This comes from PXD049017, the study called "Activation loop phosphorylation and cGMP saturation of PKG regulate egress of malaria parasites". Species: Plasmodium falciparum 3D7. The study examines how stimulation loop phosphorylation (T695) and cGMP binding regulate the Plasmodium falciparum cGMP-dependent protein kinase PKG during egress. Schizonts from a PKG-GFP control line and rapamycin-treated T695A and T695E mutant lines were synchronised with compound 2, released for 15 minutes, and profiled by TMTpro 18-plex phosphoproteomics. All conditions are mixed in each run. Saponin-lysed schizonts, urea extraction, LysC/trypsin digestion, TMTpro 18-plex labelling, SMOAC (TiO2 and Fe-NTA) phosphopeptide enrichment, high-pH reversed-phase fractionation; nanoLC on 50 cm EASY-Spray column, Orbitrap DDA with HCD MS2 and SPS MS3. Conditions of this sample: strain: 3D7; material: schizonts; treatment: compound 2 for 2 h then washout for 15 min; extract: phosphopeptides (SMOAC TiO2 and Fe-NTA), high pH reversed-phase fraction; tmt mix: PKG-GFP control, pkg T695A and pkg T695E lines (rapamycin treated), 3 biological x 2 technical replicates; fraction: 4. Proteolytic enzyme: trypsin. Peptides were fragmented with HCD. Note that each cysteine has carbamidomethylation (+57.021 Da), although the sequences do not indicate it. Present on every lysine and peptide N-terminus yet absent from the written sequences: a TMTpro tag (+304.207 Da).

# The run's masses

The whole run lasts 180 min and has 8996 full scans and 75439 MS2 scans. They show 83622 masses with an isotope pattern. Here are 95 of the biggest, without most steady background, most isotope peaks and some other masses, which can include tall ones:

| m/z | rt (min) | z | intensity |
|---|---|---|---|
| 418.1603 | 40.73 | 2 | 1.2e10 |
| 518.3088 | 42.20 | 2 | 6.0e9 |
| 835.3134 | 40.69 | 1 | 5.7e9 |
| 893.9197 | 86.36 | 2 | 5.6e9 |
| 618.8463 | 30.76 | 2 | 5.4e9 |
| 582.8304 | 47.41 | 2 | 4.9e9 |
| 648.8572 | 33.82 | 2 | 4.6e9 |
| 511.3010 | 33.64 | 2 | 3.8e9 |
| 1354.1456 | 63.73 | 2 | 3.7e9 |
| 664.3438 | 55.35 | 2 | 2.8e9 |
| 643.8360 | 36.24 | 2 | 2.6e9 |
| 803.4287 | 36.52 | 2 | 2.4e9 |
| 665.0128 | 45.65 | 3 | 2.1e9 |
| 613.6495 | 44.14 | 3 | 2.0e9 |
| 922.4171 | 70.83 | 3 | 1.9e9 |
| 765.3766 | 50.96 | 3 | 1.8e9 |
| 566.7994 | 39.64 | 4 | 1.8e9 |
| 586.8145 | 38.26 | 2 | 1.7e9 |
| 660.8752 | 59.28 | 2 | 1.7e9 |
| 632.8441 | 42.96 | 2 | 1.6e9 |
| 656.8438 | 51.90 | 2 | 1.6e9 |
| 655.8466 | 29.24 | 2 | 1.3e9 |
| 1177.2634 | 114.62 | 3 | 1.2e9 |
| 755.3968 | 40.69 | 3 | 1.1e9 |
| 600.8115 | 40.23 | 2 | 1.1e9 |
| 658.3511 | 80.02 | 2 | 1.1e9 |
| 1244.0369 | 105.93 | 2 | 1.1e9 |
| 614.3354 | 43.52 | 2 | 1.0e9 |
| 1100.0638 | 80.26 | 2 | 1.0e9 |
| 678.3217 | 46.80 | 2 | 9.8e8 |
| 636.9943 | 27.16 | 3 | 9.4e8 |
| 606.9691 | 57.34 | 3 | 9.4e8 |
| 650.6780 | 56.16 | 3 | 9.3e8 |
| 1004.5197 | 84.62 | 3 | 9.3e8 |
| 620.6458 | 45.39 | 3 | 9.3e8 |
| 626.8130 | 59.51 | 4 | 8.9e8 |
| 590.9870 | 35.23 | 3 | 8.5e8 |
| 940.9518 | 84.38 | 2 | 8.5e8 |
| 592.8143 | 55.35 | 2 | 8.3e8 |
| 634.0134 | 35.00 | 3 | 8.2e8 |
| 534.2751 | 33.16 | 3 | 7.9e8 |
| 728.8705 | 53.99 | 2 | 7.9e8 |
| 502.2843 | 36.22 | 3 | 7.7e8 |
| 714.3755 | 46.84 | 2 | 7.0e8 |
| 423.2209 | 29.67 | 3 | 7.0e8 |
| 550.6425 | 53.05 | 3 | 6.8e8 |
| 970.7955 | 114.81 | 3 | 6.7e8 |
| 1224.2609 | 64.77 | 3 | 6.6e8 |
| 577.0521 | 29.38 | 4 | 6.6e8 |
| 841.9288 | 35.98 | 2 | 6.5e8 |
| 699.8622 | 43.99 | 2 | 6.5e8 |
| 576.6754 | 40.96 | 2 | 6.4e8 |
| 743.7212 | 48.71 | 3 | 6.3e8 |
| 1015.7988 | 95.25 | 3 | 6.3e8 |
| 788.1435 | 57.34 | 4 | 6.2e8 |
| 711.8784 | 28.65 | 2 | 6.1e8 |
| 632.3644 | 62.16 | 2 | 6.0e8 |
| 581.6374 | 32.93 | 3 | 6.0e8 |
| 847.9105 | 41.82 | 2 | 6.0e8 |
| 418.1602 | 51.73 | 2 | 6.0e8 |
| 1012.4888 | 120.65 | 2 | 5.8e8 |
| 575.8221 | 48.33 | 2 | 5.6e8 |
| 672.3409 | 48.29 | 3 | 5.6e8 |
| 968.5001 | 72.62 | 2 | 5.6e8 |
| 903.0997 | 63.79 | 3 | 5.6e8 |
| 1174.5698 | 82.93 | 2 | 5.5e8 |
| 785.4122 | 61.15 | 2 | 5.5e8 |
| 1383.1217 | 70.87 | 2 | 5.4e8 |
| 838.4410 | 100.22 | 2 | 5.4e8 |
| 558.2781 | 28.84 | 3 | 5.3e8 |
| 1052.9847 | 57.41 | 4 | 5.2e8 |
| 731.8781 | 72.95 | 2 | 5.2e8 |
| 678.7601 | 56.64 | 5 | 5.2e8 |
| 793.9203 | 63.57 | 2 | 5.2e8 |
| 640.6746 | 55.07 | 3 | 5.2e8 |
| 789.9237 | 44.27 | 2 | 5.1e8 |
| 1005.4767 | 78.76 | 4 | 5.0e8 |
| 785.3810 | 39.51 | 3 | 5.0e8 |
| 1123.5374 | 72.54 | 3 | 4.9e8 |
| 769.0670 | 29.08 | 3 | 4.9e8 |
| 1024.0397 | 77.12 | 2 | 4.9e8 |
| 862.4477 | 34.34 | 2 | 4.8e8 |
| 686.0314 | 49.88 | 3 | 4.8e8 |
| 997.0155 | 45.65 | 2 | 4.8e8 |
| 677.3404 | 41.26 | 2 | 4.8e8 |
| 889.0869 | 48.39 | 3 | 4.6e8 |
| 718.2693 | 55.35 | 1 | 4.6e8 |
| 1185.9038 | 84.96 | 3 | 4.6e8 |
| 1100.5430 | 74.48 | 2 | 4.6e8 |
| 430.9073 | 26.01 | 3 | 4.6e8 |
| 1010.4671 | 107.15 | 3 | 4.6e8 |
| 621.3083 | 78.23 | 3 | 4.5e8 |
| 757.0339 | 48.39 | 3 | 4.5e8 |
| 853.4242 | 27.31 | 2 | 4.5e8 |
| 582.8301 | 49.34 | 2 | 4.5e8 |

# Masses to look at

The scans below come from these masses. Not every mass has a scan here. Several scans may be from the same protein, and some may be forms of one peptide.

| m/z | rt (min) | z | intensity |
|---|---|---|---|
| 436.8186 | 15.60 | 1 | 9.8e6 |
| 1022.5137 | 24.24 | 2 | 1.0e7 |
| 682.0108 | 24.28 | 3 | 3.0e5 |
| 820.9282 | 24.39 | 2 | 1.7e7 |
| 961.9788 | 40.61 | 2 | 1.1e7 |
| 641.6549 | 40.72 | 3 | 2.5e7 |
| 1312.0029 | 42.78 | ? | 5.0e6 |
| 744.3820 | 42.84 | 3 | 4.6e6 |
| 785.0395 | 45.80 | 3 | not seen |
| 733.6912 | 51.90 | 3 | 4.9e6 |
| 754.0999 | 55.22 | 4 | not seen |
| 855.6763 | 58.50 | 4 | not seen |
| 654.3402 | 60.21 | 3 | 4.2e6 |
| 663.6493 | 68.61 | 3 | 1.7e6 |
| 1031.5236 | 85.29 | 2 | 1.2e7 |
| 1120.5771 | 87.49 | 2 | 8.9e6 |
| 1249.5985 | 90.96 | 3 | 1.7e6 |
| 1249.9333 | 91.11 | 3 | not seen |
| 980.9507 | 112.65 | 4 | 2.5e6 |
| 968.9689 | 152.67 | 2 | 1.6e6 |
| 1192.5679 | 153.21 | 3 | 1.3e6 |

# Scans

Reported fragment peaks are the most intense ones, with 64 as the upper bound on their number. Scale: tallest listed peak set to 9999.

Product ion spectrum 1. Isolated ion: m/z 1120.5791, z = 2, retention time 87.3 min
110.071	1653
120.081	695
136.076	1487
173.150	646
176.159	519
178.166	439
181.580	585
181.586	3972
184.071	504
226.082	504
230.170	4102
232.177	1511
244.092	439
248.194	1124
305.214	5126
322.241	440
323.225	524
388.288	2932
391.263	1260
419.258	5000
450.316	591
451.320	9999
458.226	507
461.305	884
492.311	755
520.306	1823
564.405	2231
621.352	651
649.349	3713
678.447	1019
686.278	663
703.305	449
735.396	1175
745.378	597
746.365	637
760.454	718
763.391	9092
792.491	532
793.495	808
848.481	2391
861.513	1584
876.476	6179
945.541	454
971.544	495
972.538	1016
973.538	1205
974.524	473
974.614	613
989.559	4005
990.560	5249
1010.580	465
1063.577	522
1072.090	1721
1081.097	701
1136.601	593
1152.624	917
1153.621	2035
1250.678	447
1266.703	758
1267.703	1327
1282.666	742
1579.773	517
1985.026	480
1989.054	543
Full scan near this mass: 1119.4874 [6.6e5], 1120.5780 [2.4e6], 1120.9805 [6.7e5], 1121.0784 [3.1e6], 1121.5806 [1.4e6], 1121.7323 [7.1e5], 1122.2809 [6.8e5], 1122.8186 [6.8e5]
Best match: NTENILYES[Phospho]NNIK
Reliability: confident, 99%
Marked peaks: 136.076 -> Imm-Y | 226.082 -> int EN-H2O | 244.092 -> int EN | 305.214 -> intact tag | 391.263 -> a(1) | 419.258 -> b(1) | 451.320 -> y(1) | 458.226 -> int TENI | 492.311 -> a(2) | 520.306 -> b(2) | 564.405 -> y(2) | 621.352 -> a(3) | 649.349 -> b(3) | 678.447 -> y(3) | 735.396 -> a(4) | 745.378 -> b(4)-H2O | 746.365 -> b(4)-NH3 | 763.391 -> b(4) | 792.491 -> y(4) | 848.481 -> a(5) | 861.513 -> y(5)-H3PO4 | 876.476 -> b(5) | 971.544 -> b(6)-H2O | 972.538 -> b(6)-NH3 | 973.538 -> b(6)-NH3 isotope | 989.559 -> b(6) | 990.560 -> y(6)-H3PO4 | 1152.624 -> b(7) | 1153.621 -> y(7)-H3PO4 | 1266.703 -> y(8)-H3PO4

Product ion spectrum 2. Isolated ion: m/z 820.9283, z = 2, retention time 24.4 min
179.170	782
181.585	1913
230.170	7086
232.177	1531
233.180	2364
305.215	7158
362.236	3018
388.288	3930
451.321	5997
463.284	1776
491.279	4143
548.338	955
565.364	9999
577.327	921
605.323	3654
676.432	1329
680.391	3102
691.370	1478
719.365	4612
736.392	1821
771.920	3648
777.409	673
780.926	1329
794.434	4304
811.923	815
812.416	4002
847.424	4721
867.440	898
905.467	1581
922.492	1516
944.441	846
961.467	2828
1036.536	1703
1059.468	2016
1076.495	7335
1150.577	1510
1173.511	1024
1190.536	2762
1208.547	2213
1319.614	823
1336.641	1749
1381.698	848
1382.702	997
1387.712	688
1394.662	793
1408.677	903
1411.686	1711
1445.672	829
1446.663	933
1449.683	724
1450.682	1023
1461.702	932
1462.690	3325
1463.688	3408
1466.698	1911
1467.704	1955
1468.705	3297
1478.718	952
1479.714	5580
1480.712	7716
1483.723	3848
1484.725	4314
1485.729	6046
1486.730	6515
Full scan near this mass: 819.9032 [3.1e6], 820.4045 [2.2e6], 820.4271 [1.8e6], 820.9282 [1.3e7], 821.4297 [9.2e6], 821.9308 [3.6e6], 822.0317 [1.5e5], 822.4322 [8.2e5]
Best match: GENNQNDNK
Reliability: confident, 99%
Marked peaks: 305.215 -> intact tag | 362.236 -> b(1) | 451.321 -> y(1) | 463.284 -> a(2) | 491.279 -> b(2) | 548.338 -> y(2)-NH3 | 565.364 -> y(2) | 577.327 -> a(3) | 605.323 -> b(3) | 680.391 -> y(3) | 691.370 -> a(4) | 719.365 -> b(4) | 777.409 -> y(4)-NH3 | 794.434 -> y(4) | 811.923 -> precursor-H2O++ | 812.416 -> precursor-NH3++ | 847.424 -> b(5) | 905.467 -> y(5)-NH3 | 922.492 -> y(5) | 944.441 -> b(6)-NH3 | 961.467 -> b(6) | 1036.536 -> y(6) | 1059.468 -> b(7)-NH3 | 1076.495 -> b(7) | 1150.577 -> y(7) | 1173.511 -> b(8)-NH3 | 1190.536 -> b(8)

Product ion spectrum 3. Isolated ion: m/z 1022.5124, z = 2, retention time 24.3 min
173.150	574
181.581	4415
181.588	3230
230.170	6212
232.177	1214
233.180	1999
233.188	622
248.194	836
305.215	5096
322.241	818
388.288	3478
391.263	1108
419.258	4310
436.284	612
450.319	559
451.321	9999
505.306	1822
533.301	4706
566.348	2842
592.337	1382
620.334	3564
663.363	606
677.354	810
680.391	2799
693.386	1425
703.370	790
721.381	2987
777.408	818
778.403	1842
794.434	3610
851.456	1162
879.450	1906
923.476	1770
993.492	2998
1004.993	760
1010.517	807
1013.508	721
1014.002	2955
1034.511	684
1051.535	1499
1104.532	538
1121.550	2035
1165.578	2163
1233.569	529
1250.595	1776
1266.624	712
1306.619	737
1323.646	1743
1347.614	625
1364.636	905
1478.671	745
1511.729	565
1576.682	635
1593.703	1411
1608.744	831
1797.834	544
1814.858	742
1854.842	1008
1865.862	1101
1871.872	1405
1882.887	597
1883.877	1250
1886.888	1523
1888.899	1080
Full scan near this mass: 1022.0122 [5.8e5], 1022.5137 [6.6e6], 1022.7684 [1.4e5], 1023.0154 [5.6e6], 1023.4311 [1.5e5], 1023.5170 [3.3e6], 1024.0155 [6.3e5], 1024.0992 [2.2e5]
Best match: NNSTGTNQENNDK
Reliability: confident, 99%
Marked peaks: 305.215 -> intact tag | 391.263 -> a(1) | 419.258 -> b(1) | 451.321 -> y(1) | 505.306 -> a(2) | 533.301 -> b(2) | 566.348 -> y(2) | 592.337 -> a(3) | 620.334 -> b(3) | 663.363 -> y(3)-NH3 | 680.391 -> y(3) | 693.386 -> a(4) | 703.370 -> b(4)-H2O | 721.381 -> b(4) | 777.408 -> y(4)-NH3 | 778.403 -> b(5) | 794.434 -> y(4) | 851.456 -> a(6) | 879.450 -> b(6) | 923.476 -> y(5) | 993.492 -> b(7) | 1013.508 -> precursor-H2O++ | 1014.002 -> precursor-NH3++ | 1034.511 -> y(6)-NH3 | 1051.535 -> y(6) | 1104.532 -> b(8)-NH3 | 1121.550 -> b(8) | 1165.578 -> y(7) | 1233.569 -> b(9)-NH3 | 1250.595 -> b(9) | 1266.624 -> y(8) | 1306.619 -> y(9)-NH3 | 1323.646 -> y(9) | 1347.614 -> b(10)-NH3 | 1364.636 -> b(10) | 1478.671 -> b(11) | 1511.729 -> y(11) | 1576.682 -> b(12)-NH3 | 1593.703 -> b(12) | 1608.744 -> y(12)-NH3

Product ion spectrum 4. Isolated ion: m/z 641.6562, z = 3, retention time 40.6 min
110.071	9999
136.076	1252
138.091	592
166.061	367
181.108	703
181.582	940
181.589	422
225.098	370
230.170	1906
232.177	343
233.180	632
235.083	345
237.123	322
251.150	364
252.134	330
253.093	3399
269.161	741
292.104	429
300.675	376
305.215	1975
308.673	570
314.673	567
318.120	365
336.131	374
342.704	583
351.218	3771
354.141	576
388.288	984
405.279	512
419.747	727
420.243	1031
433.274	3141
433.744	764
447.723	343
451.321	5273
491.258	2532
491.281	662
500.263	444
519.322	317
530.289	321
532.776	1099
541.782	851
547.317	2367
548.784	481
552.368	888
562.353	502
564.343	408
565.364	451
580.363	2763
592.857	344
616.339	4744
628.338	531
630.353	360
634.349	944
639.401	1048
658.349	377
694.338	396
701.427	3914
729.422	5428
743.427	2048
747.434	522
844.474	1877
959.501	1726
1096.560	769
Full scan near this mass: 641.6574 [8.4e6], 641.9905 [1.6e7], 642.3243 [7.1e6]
Best match: QNS[Phospho]IHDTYEK
Reliability: confident, 99%
Marked peaks: 110.071 -> Imm-H | 136.076 -> Imm-Y | 225.098 -> int HD-CO | 251.150 -> int IH | 253.093 -> int HD | 305.215 -> intact tag | 336.131 -> int HDT-H2O | 354.141 -> int HDT | 405.279 -> a(1) | 433.274 -> b(1) | 433.744 -> b(5)-H3PO4++ | 451.321 -> y(1) | 491.258 -> b(6)-H3PO4++ | 519.322 -> a(2) | 530.289 -> b(2)-NH3 | 541.782 -> b(7)-H3PO4++ | 547.317 -> b(2) | 548.784 -> y(6)++ | 562.353 -> y(2)-H2O | 580.363 -> y(2) | 616.339 -> b(3)-H3PO4 | 729.422 -> b(4)-H3PO4 | 743.427 -> y(3) | 844.474 -> y(4) | 959.501 -> y(5) | 1096.560 -> y(6)

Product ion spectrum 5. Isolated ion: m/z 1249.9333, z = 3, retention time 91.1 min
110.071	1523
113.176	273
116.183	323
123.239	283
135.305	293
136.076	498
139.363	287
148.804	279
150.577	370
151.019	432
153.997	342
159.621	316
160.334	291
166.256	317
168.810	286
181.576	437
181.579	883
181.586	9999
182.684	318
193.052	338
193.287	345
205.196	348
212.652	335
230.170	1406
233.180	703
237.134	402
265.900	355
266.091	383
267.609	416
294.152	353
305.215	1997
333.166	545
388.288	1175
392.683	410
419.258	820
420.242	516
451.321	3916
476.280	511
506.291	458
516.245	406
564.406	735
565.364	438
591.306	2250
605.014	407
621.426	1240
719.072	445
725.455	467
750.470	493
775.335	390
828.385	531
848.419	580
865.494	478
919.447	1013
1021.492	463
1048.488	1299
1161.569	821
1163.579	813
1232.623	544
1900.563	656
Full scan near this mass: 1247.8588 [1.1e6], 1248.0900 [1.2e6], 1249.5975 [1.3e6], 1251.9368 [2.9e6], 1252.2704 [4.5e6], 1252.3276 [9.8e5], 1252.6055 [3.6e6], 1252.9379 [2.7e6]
Best match: NGDVNDEIATTTS[Phospho]SNHVNMVLNGNDEGIK via the M+1 peak
Reliability: unlikely, 25%
Close rivals: NGDVNDEIATTTSS[Phospho]NHVNMVLNGNDEGIK via the M+1 peak (unlikely, 25%); NGDVNDEIATT[Phospho]TSSNHVNMVLNGNDEGIK via the M+1 peak (unlikely, 15%); NGDVNDEIATTT[Phospho]SSNHVNMVLNGNDEGIK via the M+1 peak (unlikely, 10%)
Marked peaks, assuming the first: 110.071 -> Imm-H | 305.215 -> intact tag | 419.258 -> b(1) | 451.321 -> y(1) | 476.280 -> b(2) | 564.406 -> y(2) | 591.306 -> b(3) | 621.426 -> y(3) | 750.470 -> y(4) | 865.494 -> y(5) | 919.447 -> b(6) | 1021.492 -> b(17)-H3PO4++ | 1048.488 -> b(7) | 1161.569 -> b(8)

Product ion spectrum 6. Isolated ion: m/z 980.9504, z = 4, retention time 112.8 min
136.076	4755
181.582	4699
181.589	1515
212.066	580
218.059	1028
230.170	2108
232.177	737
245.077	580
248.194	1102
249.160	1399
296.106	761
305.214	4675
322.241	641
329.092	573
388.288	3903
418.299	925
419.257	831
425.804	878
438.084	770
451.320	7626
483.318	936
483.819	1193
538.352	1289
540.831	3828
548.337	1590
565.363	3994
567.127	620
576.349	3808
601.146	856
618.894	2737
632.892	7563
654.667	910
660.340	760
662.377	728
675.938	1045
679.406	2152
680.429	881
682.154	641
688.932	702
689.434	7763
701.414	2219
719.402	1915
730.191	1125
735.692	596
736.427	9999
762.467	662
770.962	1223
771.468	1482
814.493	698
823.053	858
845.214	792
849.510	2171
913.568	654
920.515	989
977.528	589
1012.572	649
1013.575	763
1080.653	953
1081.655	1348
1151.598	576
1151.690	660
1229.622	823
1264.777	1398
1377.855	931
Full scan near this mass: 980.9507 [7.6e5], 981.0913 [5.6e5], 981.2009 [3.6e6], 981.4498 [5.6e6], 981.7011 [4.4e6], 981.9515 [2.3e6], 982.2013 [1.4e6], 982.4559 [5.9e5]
Best match: unassigned

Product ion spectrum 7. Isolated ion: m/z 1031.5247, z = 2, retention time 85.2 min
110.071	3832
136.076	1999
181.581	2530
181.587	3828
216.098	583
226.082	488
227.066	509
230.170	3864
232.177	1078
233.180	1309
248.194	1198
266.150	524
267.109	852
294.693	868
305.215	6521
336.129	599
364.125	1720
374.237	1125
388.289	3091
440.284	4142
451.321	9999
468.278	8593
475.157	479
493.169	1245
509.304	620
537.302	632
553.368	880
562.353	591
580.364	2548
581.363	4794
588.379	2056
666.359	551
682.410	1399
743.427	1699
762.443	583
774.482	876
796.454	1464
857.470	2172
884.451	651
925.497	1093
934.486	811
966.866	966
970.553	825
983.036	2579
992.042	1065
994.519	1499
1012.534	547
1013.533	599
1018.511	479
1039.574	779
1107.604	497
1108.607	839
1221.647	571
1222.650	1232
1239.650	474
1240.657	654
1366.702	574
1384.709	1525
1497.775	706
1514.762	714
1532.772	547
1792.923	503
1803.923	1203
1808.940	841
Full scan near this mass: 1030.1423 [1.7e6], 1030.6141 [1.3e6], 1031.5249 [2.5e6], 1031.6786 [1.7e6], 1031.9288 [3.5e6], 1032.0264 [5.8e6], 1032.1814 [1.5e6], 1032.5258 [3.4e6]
Best match: YITNES[Phospho]INYEK
Reliability: confident, 99%
Marked peaks: 136.076 -> Imm-Y | 216.098 -> int TN | 305.215 -> intact tag | 440.284 -> a(1) | 451.321 -> y(1) | 468.278 -> b(1) | 553.368 -> a(2) | 562.353 -> y(2)-H2O | 580.364 -> y(2) | 581.363 -> b(2) | 682.410 -> b(3) | 743.427 -> y(3) | 796.454 -> b(4) | 857.470 -> y(4) | 925.497 -> b(5) | 970.553 -> y(5) | 994.519 -> b(6)-H3PO4 | 1039.574 -> y(6)-H3PO4 | 1107.604 -> b(7)-H3PO4 | 1221.647 -> b(8)-H3PO4 | 1384.709 -> b(9)-H3PO4

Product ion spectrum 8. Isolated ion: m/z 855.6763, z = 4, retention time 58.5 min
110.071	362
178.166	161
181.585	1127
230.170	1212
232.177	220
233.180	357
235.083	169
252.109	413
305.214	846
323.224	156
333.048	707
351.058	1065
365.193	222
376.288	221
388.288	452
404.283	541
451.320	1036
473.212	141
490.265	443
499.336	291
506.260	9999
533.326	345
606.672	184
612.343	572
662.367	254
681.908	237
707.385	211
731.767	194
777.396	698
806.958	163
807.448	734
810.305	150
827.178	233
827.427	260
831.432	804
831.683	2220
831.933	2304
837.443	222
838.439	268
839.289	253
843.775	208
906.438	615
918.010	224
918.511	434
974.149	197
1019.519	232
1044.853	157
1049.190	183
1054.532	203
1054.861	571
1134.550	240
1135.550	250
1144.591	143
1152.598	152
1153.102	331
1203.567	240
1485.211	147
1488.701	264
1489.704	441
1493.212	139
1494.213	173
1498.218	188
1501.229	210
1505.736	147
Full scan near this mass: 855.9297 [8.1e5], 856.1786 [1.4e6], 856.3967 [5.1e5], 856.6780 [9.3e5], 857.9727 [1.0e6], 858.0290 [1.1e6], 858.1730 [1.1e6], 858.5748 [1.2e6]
Best match: unassigned

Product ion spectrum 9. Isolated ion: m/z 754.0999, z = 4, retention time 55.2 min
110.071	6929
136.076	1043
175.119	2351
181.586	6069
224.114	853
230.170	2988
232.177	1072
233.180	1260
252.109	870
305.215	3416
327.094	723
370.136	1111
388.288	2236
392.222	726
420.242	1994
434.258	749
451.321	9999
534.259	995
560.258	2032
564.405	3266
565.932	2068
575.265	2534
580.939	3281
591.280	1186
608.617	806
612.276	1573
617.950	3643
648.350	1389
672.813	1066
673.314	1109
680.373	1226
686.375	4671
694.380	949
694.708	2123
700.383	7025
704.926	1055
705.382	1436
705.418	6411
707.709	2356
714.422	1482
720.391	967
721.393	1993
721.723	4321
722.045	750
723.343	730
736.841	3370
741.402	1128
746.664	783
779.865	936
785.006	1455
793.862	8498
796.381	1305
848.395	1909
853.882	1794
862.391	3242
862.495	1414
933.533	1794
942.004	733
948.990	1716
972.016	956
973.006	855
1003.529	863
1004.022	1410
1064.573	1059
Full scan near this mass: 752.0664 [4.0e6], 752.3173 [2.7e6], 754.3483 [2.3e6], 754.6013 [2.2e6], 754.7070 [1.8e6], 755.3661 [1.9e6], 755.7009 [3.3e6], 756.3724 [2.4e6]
Best match: DNFDRDNYQNHQMAS[Phospho]NDIK
Reliability: confident, 99%
Marked peaks: 110.071 -> Imm-H | 136.076 -> Imm-Y | 305.215 -> intact tag | 420.242 -> b(1) | 451.321 -> y(1) | 534.259 -> b(6)++ | 564.405 -> y(2) | 575.265 -> b(11)+++ | 591.280 -> b(7)++ | 617.950 -> b(12)+++ | 672.813 -> b(8)++ | 673.314 -> b(8)++ isotope | 736.841 -> b(9)++ | 793.862 -> b(10)++ | 796.381 -> b(4) | 853.882 -> b(11)-NH3++ | 862.391 -> b(11)++ | 862.495 -> y(5)-H3PO4 | 933.533 -> y(6)-H3PO4 | 1064.573 -> y(7)-H3PO4

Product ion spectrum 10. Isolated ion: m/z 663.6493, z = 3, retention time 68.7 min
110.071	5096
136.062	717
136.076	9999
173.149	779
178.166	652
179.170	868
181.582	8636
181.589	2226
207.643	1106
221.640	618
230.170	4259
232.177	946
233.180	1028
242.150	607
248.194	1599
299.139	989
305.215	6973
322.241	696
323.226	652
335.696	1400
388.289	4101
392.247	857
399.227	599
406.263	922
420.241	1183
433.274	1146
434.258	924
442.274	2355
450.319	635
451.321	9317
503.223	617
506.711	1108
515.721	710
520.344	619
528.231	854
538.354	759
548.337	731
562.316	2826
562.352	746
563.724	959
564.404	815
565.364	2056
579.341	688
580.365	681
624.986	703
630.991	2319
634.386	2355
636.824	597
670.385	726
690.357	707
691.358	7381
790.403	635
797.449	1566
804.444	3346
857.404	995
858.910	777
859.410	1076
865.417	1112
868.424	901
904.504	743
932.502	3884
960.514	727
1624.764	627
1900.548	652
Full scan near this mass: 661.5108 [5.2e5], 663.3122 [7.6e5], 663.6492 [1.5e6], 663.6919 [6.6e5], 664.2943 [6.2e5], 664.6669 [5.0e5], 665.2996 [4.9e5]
Best match: no reliable match

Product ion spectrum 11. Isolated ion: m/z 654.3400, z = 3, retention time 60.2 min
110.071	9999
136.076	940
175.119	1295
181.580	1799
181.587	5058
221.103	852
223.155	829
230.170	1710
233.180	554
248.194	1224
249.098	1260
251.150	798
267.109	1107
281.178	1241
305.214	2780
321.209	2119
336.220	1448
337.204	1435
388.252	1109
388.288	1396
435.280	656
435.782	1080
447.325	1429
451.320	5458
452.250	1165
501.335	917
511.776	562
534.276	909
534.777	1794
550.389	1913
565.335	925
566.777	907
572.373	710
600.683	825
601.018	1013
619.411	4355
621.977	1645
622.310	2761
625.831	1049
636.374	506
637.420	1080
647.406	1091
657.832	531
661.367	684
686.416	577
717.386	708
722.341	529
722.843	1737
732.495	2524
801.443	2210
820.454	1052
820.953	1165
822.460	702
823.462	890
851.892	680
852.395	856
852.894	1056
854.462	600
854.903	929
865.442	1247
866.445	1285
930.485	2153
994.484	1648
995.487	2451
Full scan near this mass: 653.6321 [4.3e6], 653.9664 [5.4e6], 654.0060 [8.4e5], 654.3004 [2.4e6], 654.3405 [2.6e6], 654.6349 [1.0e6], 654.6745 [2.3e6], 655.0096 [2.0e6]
Best match: M[Oxidation]IANDEHIS[Phospho]VK
Reliability: confident, 99%
Marked peaks: 110.071 -> Imm-H | 305.214 -> intact tag | 435.280 -> y(5)-H3PO4++ | 451.320 -> y(1) | 452.250 -> b(1) | 501.335 -> b(2)-CH4SO | 550.389 -> y(2) | 565.335 -> b(2) | 572.373 -> b(3)-CH4SO | 619.411 -> y(3)-H3PO4 | 636.374 -> b(3) | 686.416 -> b(4)-CH4SO | 717.386 -> y(3) | 732.495 -> y(4)-H3PO4 | 801.443 -> b(5)-CH4SO | 865.442 -> b(5) | 866.445 -> b(5) isotope | 930.485 -> b(6)-CH4SO | 994.484 -> b(6)

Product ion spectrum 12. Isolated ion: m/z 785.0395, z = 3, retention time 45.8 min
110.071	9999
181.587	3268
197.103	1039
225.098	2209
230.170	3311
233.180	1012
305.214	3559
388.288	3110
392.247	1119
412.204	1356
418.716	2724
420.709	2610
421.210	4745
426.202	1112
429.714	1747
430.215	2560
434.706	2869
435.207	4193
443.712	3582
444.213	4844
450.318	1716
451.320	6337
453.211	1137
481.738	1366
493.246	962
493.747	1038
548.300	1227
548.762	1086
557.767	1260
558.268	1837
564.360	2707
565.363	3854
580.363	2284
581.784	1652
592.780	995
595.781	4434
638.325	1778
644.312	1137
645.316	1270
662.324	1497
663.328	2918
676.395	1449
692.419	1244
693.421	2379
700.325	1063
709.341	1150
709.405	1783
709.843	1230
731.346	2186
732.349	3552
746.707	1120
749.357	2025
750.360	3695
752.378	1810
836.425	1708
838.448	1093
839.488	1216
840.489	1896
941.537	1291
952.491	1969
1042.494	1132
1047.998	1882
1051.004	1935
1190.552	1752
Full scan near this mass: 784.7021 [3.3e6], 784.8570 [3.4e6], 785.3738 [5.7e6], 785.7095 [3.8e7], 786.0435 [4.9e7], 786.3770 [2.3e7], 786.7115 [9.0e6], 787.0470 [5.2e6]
Best match: MREDGS[Phospho]NNINEEEK
Reliability: confident, 99%
Marked peaks: 305.214 -> intact tag | 418.716 -> b(4)++ | 451.320 -> y(1) | 481.738 -> b(6)-H3PO4++ | 564.360 -> a(2) | 580.363 -> y(2) | 595.781 -> b(8)-H3PO4++ | 638.325 -> y(8)-H2O++ | 709.341 -> b(10)-H3PO4++ | 709.405 -> y(3) | 709.843 -> b(10)-H3PO4++ isotope | 752.378 -> precursor-H3PO4+++ | 836.425 -> b(4) | 838.448 -> y(4) | 952.491 -> y(5) | 1190.552 -> b(8)-H3PO4

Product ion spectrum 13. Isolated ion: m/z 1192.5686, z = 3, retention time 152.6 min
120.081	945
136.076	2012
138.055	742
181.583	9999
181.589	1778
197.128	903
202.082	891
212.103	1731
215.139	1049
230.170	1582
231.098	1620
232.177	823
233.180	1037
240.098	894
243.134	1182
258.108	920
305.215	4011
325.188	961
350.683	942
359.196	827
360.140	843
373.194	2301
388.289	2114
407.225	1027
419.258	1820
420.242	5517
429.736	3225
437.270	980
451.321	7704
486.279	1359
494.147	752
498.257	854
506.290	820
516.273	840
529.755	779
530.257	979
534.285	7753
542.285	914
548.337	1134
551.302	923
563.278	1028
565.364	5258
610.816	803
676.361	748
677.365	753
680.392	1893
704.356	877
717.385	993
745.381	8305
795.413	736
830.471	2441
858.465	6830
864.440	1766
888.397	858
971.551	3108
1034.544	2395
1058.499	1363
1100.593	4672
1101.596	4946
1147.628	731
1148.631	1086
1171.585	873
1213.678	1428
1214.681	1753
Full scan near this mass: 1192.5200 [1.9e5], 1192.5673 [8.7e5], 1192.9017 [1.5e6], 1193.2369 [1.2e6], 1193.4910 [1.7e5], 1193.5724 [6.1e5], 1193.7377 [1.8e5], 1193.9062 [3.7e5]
Best match: no peptide assigned

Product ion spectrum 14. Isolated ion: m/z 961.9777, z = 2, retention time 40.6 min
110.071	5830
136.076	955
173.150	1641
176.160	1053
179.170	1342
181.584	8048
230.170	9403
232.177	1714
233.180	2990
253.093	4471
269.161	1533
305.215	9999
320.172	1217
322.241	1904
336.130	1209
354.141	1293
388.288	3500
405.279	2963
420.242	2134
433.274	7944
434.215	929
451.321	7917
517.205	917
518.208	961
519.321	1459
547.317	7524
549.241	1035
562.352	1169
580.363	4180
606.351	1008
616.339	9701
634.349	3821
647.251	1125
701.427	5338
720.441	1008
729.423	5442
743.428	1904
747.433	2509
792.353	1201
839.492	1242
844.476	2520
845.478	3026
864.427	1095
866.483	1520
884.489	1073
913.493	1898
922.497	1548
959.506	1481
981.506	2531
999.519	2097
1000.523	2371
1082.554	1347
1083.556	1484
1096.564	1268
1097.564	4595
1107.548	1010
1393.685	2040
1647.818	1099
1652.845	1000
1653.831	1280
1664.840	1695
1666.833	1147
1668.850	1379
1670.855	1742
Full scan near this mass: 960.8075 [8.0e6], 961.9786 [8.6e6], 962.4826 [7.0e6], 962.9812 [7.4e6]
The same neutral mass as scan 4, at another charge and at about the same time. The peaks in common include scan 4's b(1), b(2), y(1), y(2), y(3), y(4), y(5) and y(6).
Best match: QNS[Phospho]IHDTYEK
Reliability: likely, 65%
Close rivals: QNSIHDT[Phospho]YEK (unlikely, 30%)
Marked peaks, assuming the first: 110.071 -> Imm-H | 136.076 -> Imm-Y | 305.215 -> intact tag | 336.130 -> int HDT-H2O | 354.141 -> int HDT | 405.279 -> a(1) | 433.274 -> b(1) | 451.321 -> y(1) | 517.205 -> int HDTY | 519.321 -> a(2) | 547.317 -> b(2) | 562.352 -> y(2)-H2O | 580.363 -> y(2) | 616.339 -> b(3)-H3PO4 | 729.423 -> b(4)-H3PO4 | 743.428 -> y(3) | 844.476 -> y(4) | 866.483 -> b(5)-H3PO4 | 959.506 -> y(5) | 981.506 -> b(6)-H3PO4 | 1082.554 -> b(7)-H3PO4 | 1083.556 -> b(7)-H3PO4 isotope | 1096.564 -> y(6)

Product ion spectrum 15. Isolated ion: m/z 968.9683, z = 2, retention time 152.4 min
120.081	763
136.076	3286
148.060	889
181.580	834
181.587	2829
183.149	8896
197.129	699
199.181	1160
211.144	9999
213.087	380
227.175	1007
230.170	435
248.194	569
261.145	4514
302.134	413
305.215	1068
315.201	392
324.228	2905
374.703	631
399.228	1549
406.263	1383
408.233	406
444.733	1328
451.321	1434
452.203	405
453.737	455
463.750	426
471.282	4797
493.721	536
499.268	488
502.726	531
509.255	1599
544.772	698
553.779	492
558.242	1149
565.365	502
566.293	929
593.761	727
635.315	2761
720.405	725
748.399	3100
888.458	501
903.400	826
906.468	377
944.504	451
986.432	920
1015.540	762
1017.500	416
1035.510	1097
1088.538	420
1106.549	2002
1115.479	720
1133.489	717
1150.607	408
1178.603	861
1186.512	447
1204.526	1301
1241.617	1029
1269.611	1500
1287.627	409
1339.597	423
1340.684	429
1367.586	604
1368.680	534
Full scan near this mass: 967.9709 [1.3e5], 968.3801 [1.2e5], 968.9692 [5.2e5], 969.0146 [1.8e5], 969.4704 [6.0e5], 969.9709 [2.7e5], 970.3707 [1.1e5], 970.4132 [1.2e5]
Best match: TCS[Phospho]IGTEAYVPLLE
Reliability: confident, 99%
Marked peaks: 136.076 -> Imm-Y | 148.060 -> y(1) | 261.145 -> y(2) | 302.134 -> int TEA | 305.215 -> intact tag | 324.228 -> int PLL | 406.263 -> b(1) | 471.282 -> y(4) | 566.293 -> b(2) | 635.315 -> b(3)-H3PO4 | 748.399 -> b(4)-H3PO4 | 903.400 -> b(5) | 906.468 -> b(6)-H3PO4 | 986.432 -> b(6)-H2O | 1035.510 -> b(7)-H3PO4 | 1106.549 -> b(8)-H3PO4 | 1115.479 -> b(7)-H2O | 1133.489 -> b(7) | 1186.512 -> b(8)-H2O | 1204.526 -> b(8) | 1269.611 -> b(9)-H3PO4 | 1339.597 -> a(9) | 1367.586 -> b(9) | 1368.680 -> b(10)-H3PO4

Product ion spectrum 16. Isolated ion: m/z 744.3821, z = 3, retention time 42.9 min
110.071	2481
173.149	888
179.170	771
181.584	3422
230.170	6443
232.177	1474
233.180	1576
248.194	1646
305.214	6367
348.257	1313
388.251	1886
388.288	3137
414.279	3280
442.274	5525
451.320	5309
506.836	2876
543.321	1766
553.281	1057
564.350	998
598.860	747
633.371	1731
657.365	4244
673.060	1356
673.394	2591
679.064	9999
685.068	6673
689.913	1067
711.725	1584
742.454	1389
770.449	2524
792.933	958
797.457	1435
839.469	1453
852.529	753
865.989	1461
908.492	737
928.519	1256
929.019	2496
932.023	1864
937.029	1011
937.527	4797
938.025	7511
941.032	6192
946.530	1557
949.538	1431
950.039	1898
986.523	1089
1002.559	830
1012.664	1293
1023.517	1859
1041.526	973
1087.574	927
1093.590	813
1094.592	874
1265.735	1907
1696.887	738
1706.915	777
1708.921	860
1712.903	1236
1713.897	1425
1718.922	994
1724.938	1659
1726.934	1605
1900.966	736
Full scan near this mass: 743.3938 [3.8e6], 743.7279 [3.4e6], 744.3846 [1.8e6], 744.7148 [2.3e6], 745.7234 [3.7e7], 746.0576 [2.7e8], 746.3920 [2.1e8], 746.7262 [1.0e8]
Best match: HTNIS[Phospho]S[Phospho]DEKK
Reliability: confident, 99%
Marked peaks: 110.071 -> Imm-H | 305.214 -> intact tag | 414.279 -> a(1) | 442.274 -> b(1) | 451.320 -> y(1) | 506.836 -> y(3)++ | 543.321 -> b(2) | 564.350 -> y(4)++ | 598.860 -> y(5)-H3PO4++ | 657.365 -> b(3) | 711.725 -> precursor-H3PO4+++ | 742.454 -> a(4) | 770.449 -> b(4) | 839.469 -> b(5)-H3PO4 | 1012.664 -> y(3)

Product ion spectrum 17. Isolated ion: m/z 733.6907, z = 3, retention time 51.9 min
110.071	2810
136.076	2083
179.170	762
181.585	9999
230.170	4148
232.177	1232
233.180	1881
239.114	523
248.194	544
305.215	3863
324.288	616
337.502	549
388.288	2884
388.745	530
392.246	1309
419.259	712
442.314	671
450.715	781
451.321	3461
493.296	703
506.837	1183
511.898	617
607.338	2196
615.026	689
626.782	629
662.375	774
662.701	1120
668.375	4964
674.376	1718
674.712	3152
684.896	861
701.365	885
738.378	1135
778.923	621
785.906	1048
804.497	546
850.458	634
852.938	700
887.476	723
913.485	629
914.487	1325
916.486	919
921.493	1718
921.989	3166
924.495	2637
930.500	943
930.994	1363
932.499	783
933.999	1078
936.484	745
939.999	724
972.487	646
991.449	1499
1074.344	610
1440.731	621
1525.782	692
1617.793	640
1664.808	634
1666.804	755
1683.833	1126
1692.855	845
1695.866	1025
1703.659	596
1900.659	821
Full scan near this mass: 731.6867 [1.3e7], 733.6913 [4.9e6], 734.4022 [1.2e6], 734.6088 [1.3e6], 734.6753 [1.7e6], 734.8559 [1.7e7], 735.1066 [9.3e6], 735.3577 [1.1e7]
Best match: STNMS[Phospho]S[Phospho]DEKK
Reliability: probable, 90%
Marked peaks: 305.215 -> intact tag | 392.246 -> b(1) | 442.314 -> y(2)++ | 451.321 -> y(1) | 493.296 -> b(2) | 506.837 -> y(3)++ | 607.338 -> b(3) | 738.378 -> b(4)

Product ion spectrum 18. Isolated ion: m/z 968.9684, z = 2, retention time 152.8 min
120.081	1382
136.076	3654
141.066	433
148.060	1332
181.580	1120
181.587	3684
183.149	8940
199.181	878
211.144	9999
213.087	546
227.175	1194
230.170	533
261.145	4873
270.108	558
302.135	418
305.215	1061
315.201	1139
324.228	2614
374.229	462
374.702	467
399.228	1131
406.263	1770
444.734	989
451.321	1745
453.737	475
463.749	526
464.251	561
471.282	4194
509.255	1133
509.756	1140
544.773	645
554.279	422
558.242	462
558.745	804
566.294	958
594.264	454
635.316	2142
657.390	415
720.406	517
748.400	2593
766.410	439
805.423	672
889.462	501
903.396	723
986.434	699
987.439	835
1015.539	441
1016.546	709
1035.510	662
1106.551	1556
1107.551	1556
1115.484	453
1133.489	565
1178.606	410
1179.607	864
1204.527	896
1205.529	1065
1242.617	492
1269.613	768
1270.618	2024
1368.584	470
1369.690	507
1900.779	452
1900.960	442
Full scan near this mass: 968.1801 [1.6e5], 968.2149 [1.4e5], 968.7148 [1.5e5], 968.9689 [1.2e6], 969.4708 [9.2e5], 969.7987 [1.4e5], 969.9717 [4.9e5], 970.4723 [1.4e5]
Same precursor as scan 15 and at about the same time. Recurring here: that scan's b(1), b(2), b(5), b(7), b(8), y(1), y(2) and y(4).
Best match: TCS[Phospho]IGTEAYVPLLE
Reliability: confident, 99%
Marked peaks: 136.076 -> Imm-Y | 148.060 -> y(1) | 261.145 -> y(2) | 302.135 -> int TEA | 305.215 -> intact tag | 324.228 -> int PLL | 374.229 -> y(3) | 406.263 -> b(1) | 471.282 -> y(4) | 566.294 -> b(2) | 635.316 -> b(3)-H3PO4 | 748.400 -> b(4)-H3PO4 | 805.423 -> b(5)-H3PO4 | 903.396 -> b(5) | 986.434 -> b(6)-H2O | 987.439 -> b(6)-H2O isotope | 1035.510 -> b(7)-H3PO4 | 1106.551 -> b(8)-H3PO4 | 1107.551 -> b(8)-H3PO4 isotope | 1115.484 -> b(7)-H2O | 1133.489 -> b(7) | 1204.527 -> b(8) | 1205.529 -> b(8) isotope | 1269.613 -> b(9)-H3PO4

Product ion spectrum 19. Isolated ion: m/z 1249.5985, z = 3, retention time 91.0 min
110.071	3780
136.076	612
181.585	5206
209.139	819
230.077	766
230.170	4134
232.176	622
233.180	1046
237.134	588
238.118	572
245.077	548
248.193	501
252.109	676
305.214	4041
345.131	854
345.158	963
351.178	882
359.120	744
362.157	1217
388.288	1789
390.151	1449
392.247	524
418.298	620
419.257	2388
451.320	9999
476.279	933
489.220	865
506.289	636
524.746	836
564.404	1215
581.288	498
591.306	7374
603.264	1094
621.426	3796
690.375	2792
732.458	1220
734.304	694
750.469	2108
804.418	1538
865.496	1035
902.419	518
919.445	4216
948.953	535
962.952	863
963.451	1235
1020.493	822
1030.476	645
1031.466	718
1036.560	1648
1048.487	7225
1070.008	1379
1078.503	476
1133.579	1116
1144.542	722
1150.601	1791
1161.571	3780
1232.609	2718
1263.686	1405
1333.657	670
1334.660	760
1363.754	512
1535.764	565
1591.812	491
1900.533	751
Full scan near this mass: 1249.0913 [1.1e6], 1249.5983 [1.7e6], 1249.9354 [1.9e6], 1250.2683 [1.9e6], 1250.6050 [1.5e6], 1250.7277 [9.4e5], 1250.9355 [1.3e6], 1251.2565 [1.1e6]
Best match: NGDVNDEIATTTSS[Phospho]NHVNMVLNGNDEGIK
Reliability: possible, 40%
Close rivals: NGDVNDEIATTTS[Phospho]SNHVNMVLNGNDEGIK (unlikely, 35%); NGDVNDEIATTT[Phospho]SSNHVNMVLNGNDEGIK (unlikely, 10%); NGDVNDEIATT[Phospho]TSSNHVNMVLNGNDEGIK (unlikely, 10%)
Marked peaks, assuming the first: 110.071 -> Imm-H | 209.139 -> int HV-CO | 230.077 -> int ND | 237.134 -> int HV | 245.077 -> int DE | 252.109 -> int NH | 305.214 -> intact tag | 345.158 -> int VNM | 351.178 -> int NHV | 359.120 -> int NDE | 419.257 -> b(1) | 451.320 -> y(1) | 476.279 -> b(2) | 564.404 -> y(2) | 591.306 -> b(3) | 621.426 -> y(3) | 690.375 -> b(4) | 732.458 -> y(4)-H2O | 750.469 -> y(4) | 804.418 -> b(5) | 865.496 -> y(5) | 902.419 -> b(6)-NH3 | 919.445 -> b(6) | 1020.493 -> a(7) | 1030.476 -> b(7)-H2O | 1031.466 -> b(7)-NH3 | 1036.560 -> y(7) | 1048.487 -> b(7) | 1133.579 -> y(8)-NH3 | 1144.542 -> b(8)-NH3 | 1150.601 -> y(8) | 1161.571 -> b(8) | 1232.609 -> b(9) | 1263.686 -> y(9) | 1333.657 -> b(10) | 1334.660 -> b(10) isotope | 1535.764 -> b(12)

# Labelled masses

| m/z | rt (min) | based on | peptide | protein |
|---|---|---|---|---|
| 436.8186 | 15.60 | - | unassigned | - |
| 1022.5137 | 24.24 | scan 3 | NNSTGTNQENNDK | Histone-arginine methyltransferase CARM1, putative (A0A5K1K956) |
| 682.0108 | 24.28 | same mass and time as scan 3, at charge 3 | NNSTGTNQENNDK | Histone-arginine methyltransferase CARM1, putative (A0A5K1K956) |
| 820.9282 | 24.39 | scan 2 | GENNQNDNK | Methionine aminopeptidase 2 (Q8ILB8) |
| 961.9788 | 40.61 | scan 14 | QNS[Phospho]IHDTYEK (site uncertain) | Histone-arginine methyltransferase CARM1, putative (A0A5K1K956) |
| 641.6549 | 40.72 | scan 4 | QNS[Phospho]IHDTYEK | Histone-arginine methyltransferase CARM1, putative (A0A5K1K956) |
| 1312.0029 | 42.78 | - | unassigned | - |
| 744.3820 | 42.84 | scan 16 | HTNIS[Phospho]S[Phospho]DEKK | Tyrosine kinase-like protein, putative (O96197) |
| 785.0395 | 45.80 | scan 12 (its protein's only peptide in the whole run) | MREDGS[Phospho]NNINEEEK | Uncharacterized protein (A0A144A322) (rests on one peptide) |
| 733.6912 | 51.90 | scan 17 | STNMS[Phospho]S[Phospho]DEKK | Tyrosine kinase-like protein, putative (O96197) |
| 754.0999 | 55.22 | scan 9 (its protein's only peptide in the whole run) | DNFDRDNYQNHQMAS[Phospho]NDIK | Endonuclease/exonuclease/phosphatase family protein, putative (A0A143ZZC6) (rests on one peptide) |
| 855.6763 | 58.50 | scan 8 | unassigned | - |
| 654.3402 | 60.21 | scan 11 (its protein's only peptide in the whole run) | M[Oxidation]IANDEHIS[Phospho]VK | Cleavage and polyadenylation specificity factor subunit 3, putative (Q8IL83) (rests on one peptide) |
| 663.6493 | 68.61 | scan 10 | unassigned | - |
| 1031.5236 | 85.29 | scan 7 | YITNES[Phospho]INYEK | Histone-arginine methyltransferase CARM1, putative (A0A5K1K956) |
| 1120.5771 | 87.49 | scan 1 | NTENILYES[Phospho]NNIK | Histone-arginine methyltransferase CARM1, putative (A0A5K1K956) |
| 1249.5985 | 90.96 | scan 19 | NGDVNDEIATTTSS[Phospho]NHVNMVLNGNDEGIK (site uncertain) | Methionine aminopeptidase 2 (Q8ILB8) |
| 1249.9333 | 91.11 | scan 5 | NGDVNDEIATTTS[Phospho]SNHVNMVLNGNDEGIK via the M+1 peak (only a guess) | Methionine aminopeptidase 2 (Q8ILB8), if the peptide is right |
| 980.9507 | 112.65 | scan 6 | unassigned | - |
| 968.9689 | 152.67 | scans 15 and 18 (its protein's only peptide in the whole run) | TCS[Phospho]IGTEAYVPLLE | FP3 (rests on one peptide) |
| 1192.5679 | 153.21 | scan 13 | unassigned | - |

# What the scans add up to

- Scans 1, 3, 4, 7 and 14: 4 peptides of Histone-arginine methyltransferase CARM1, putative (PF3D7_0811500, A0A5K1K956). These scans cover residues 150-162, 174-186, 280-290 and 449-458 of its 912 residues.
- Scans 2 and 19: 2 peptides of Methionine aminopeptidase 2 (PF3D7_1434600, Q8ILB8). These scans cover residues 44-72 and 190-198 of its 628 residues. Scan 5 may belong here too.
- Scans 16 and 17: 2 peptides of Tyrosine kinase-like protein, putative (PF3D7_0211700, O96197). These scans cover residues 368-377 and 381-390 of its 1233 residues.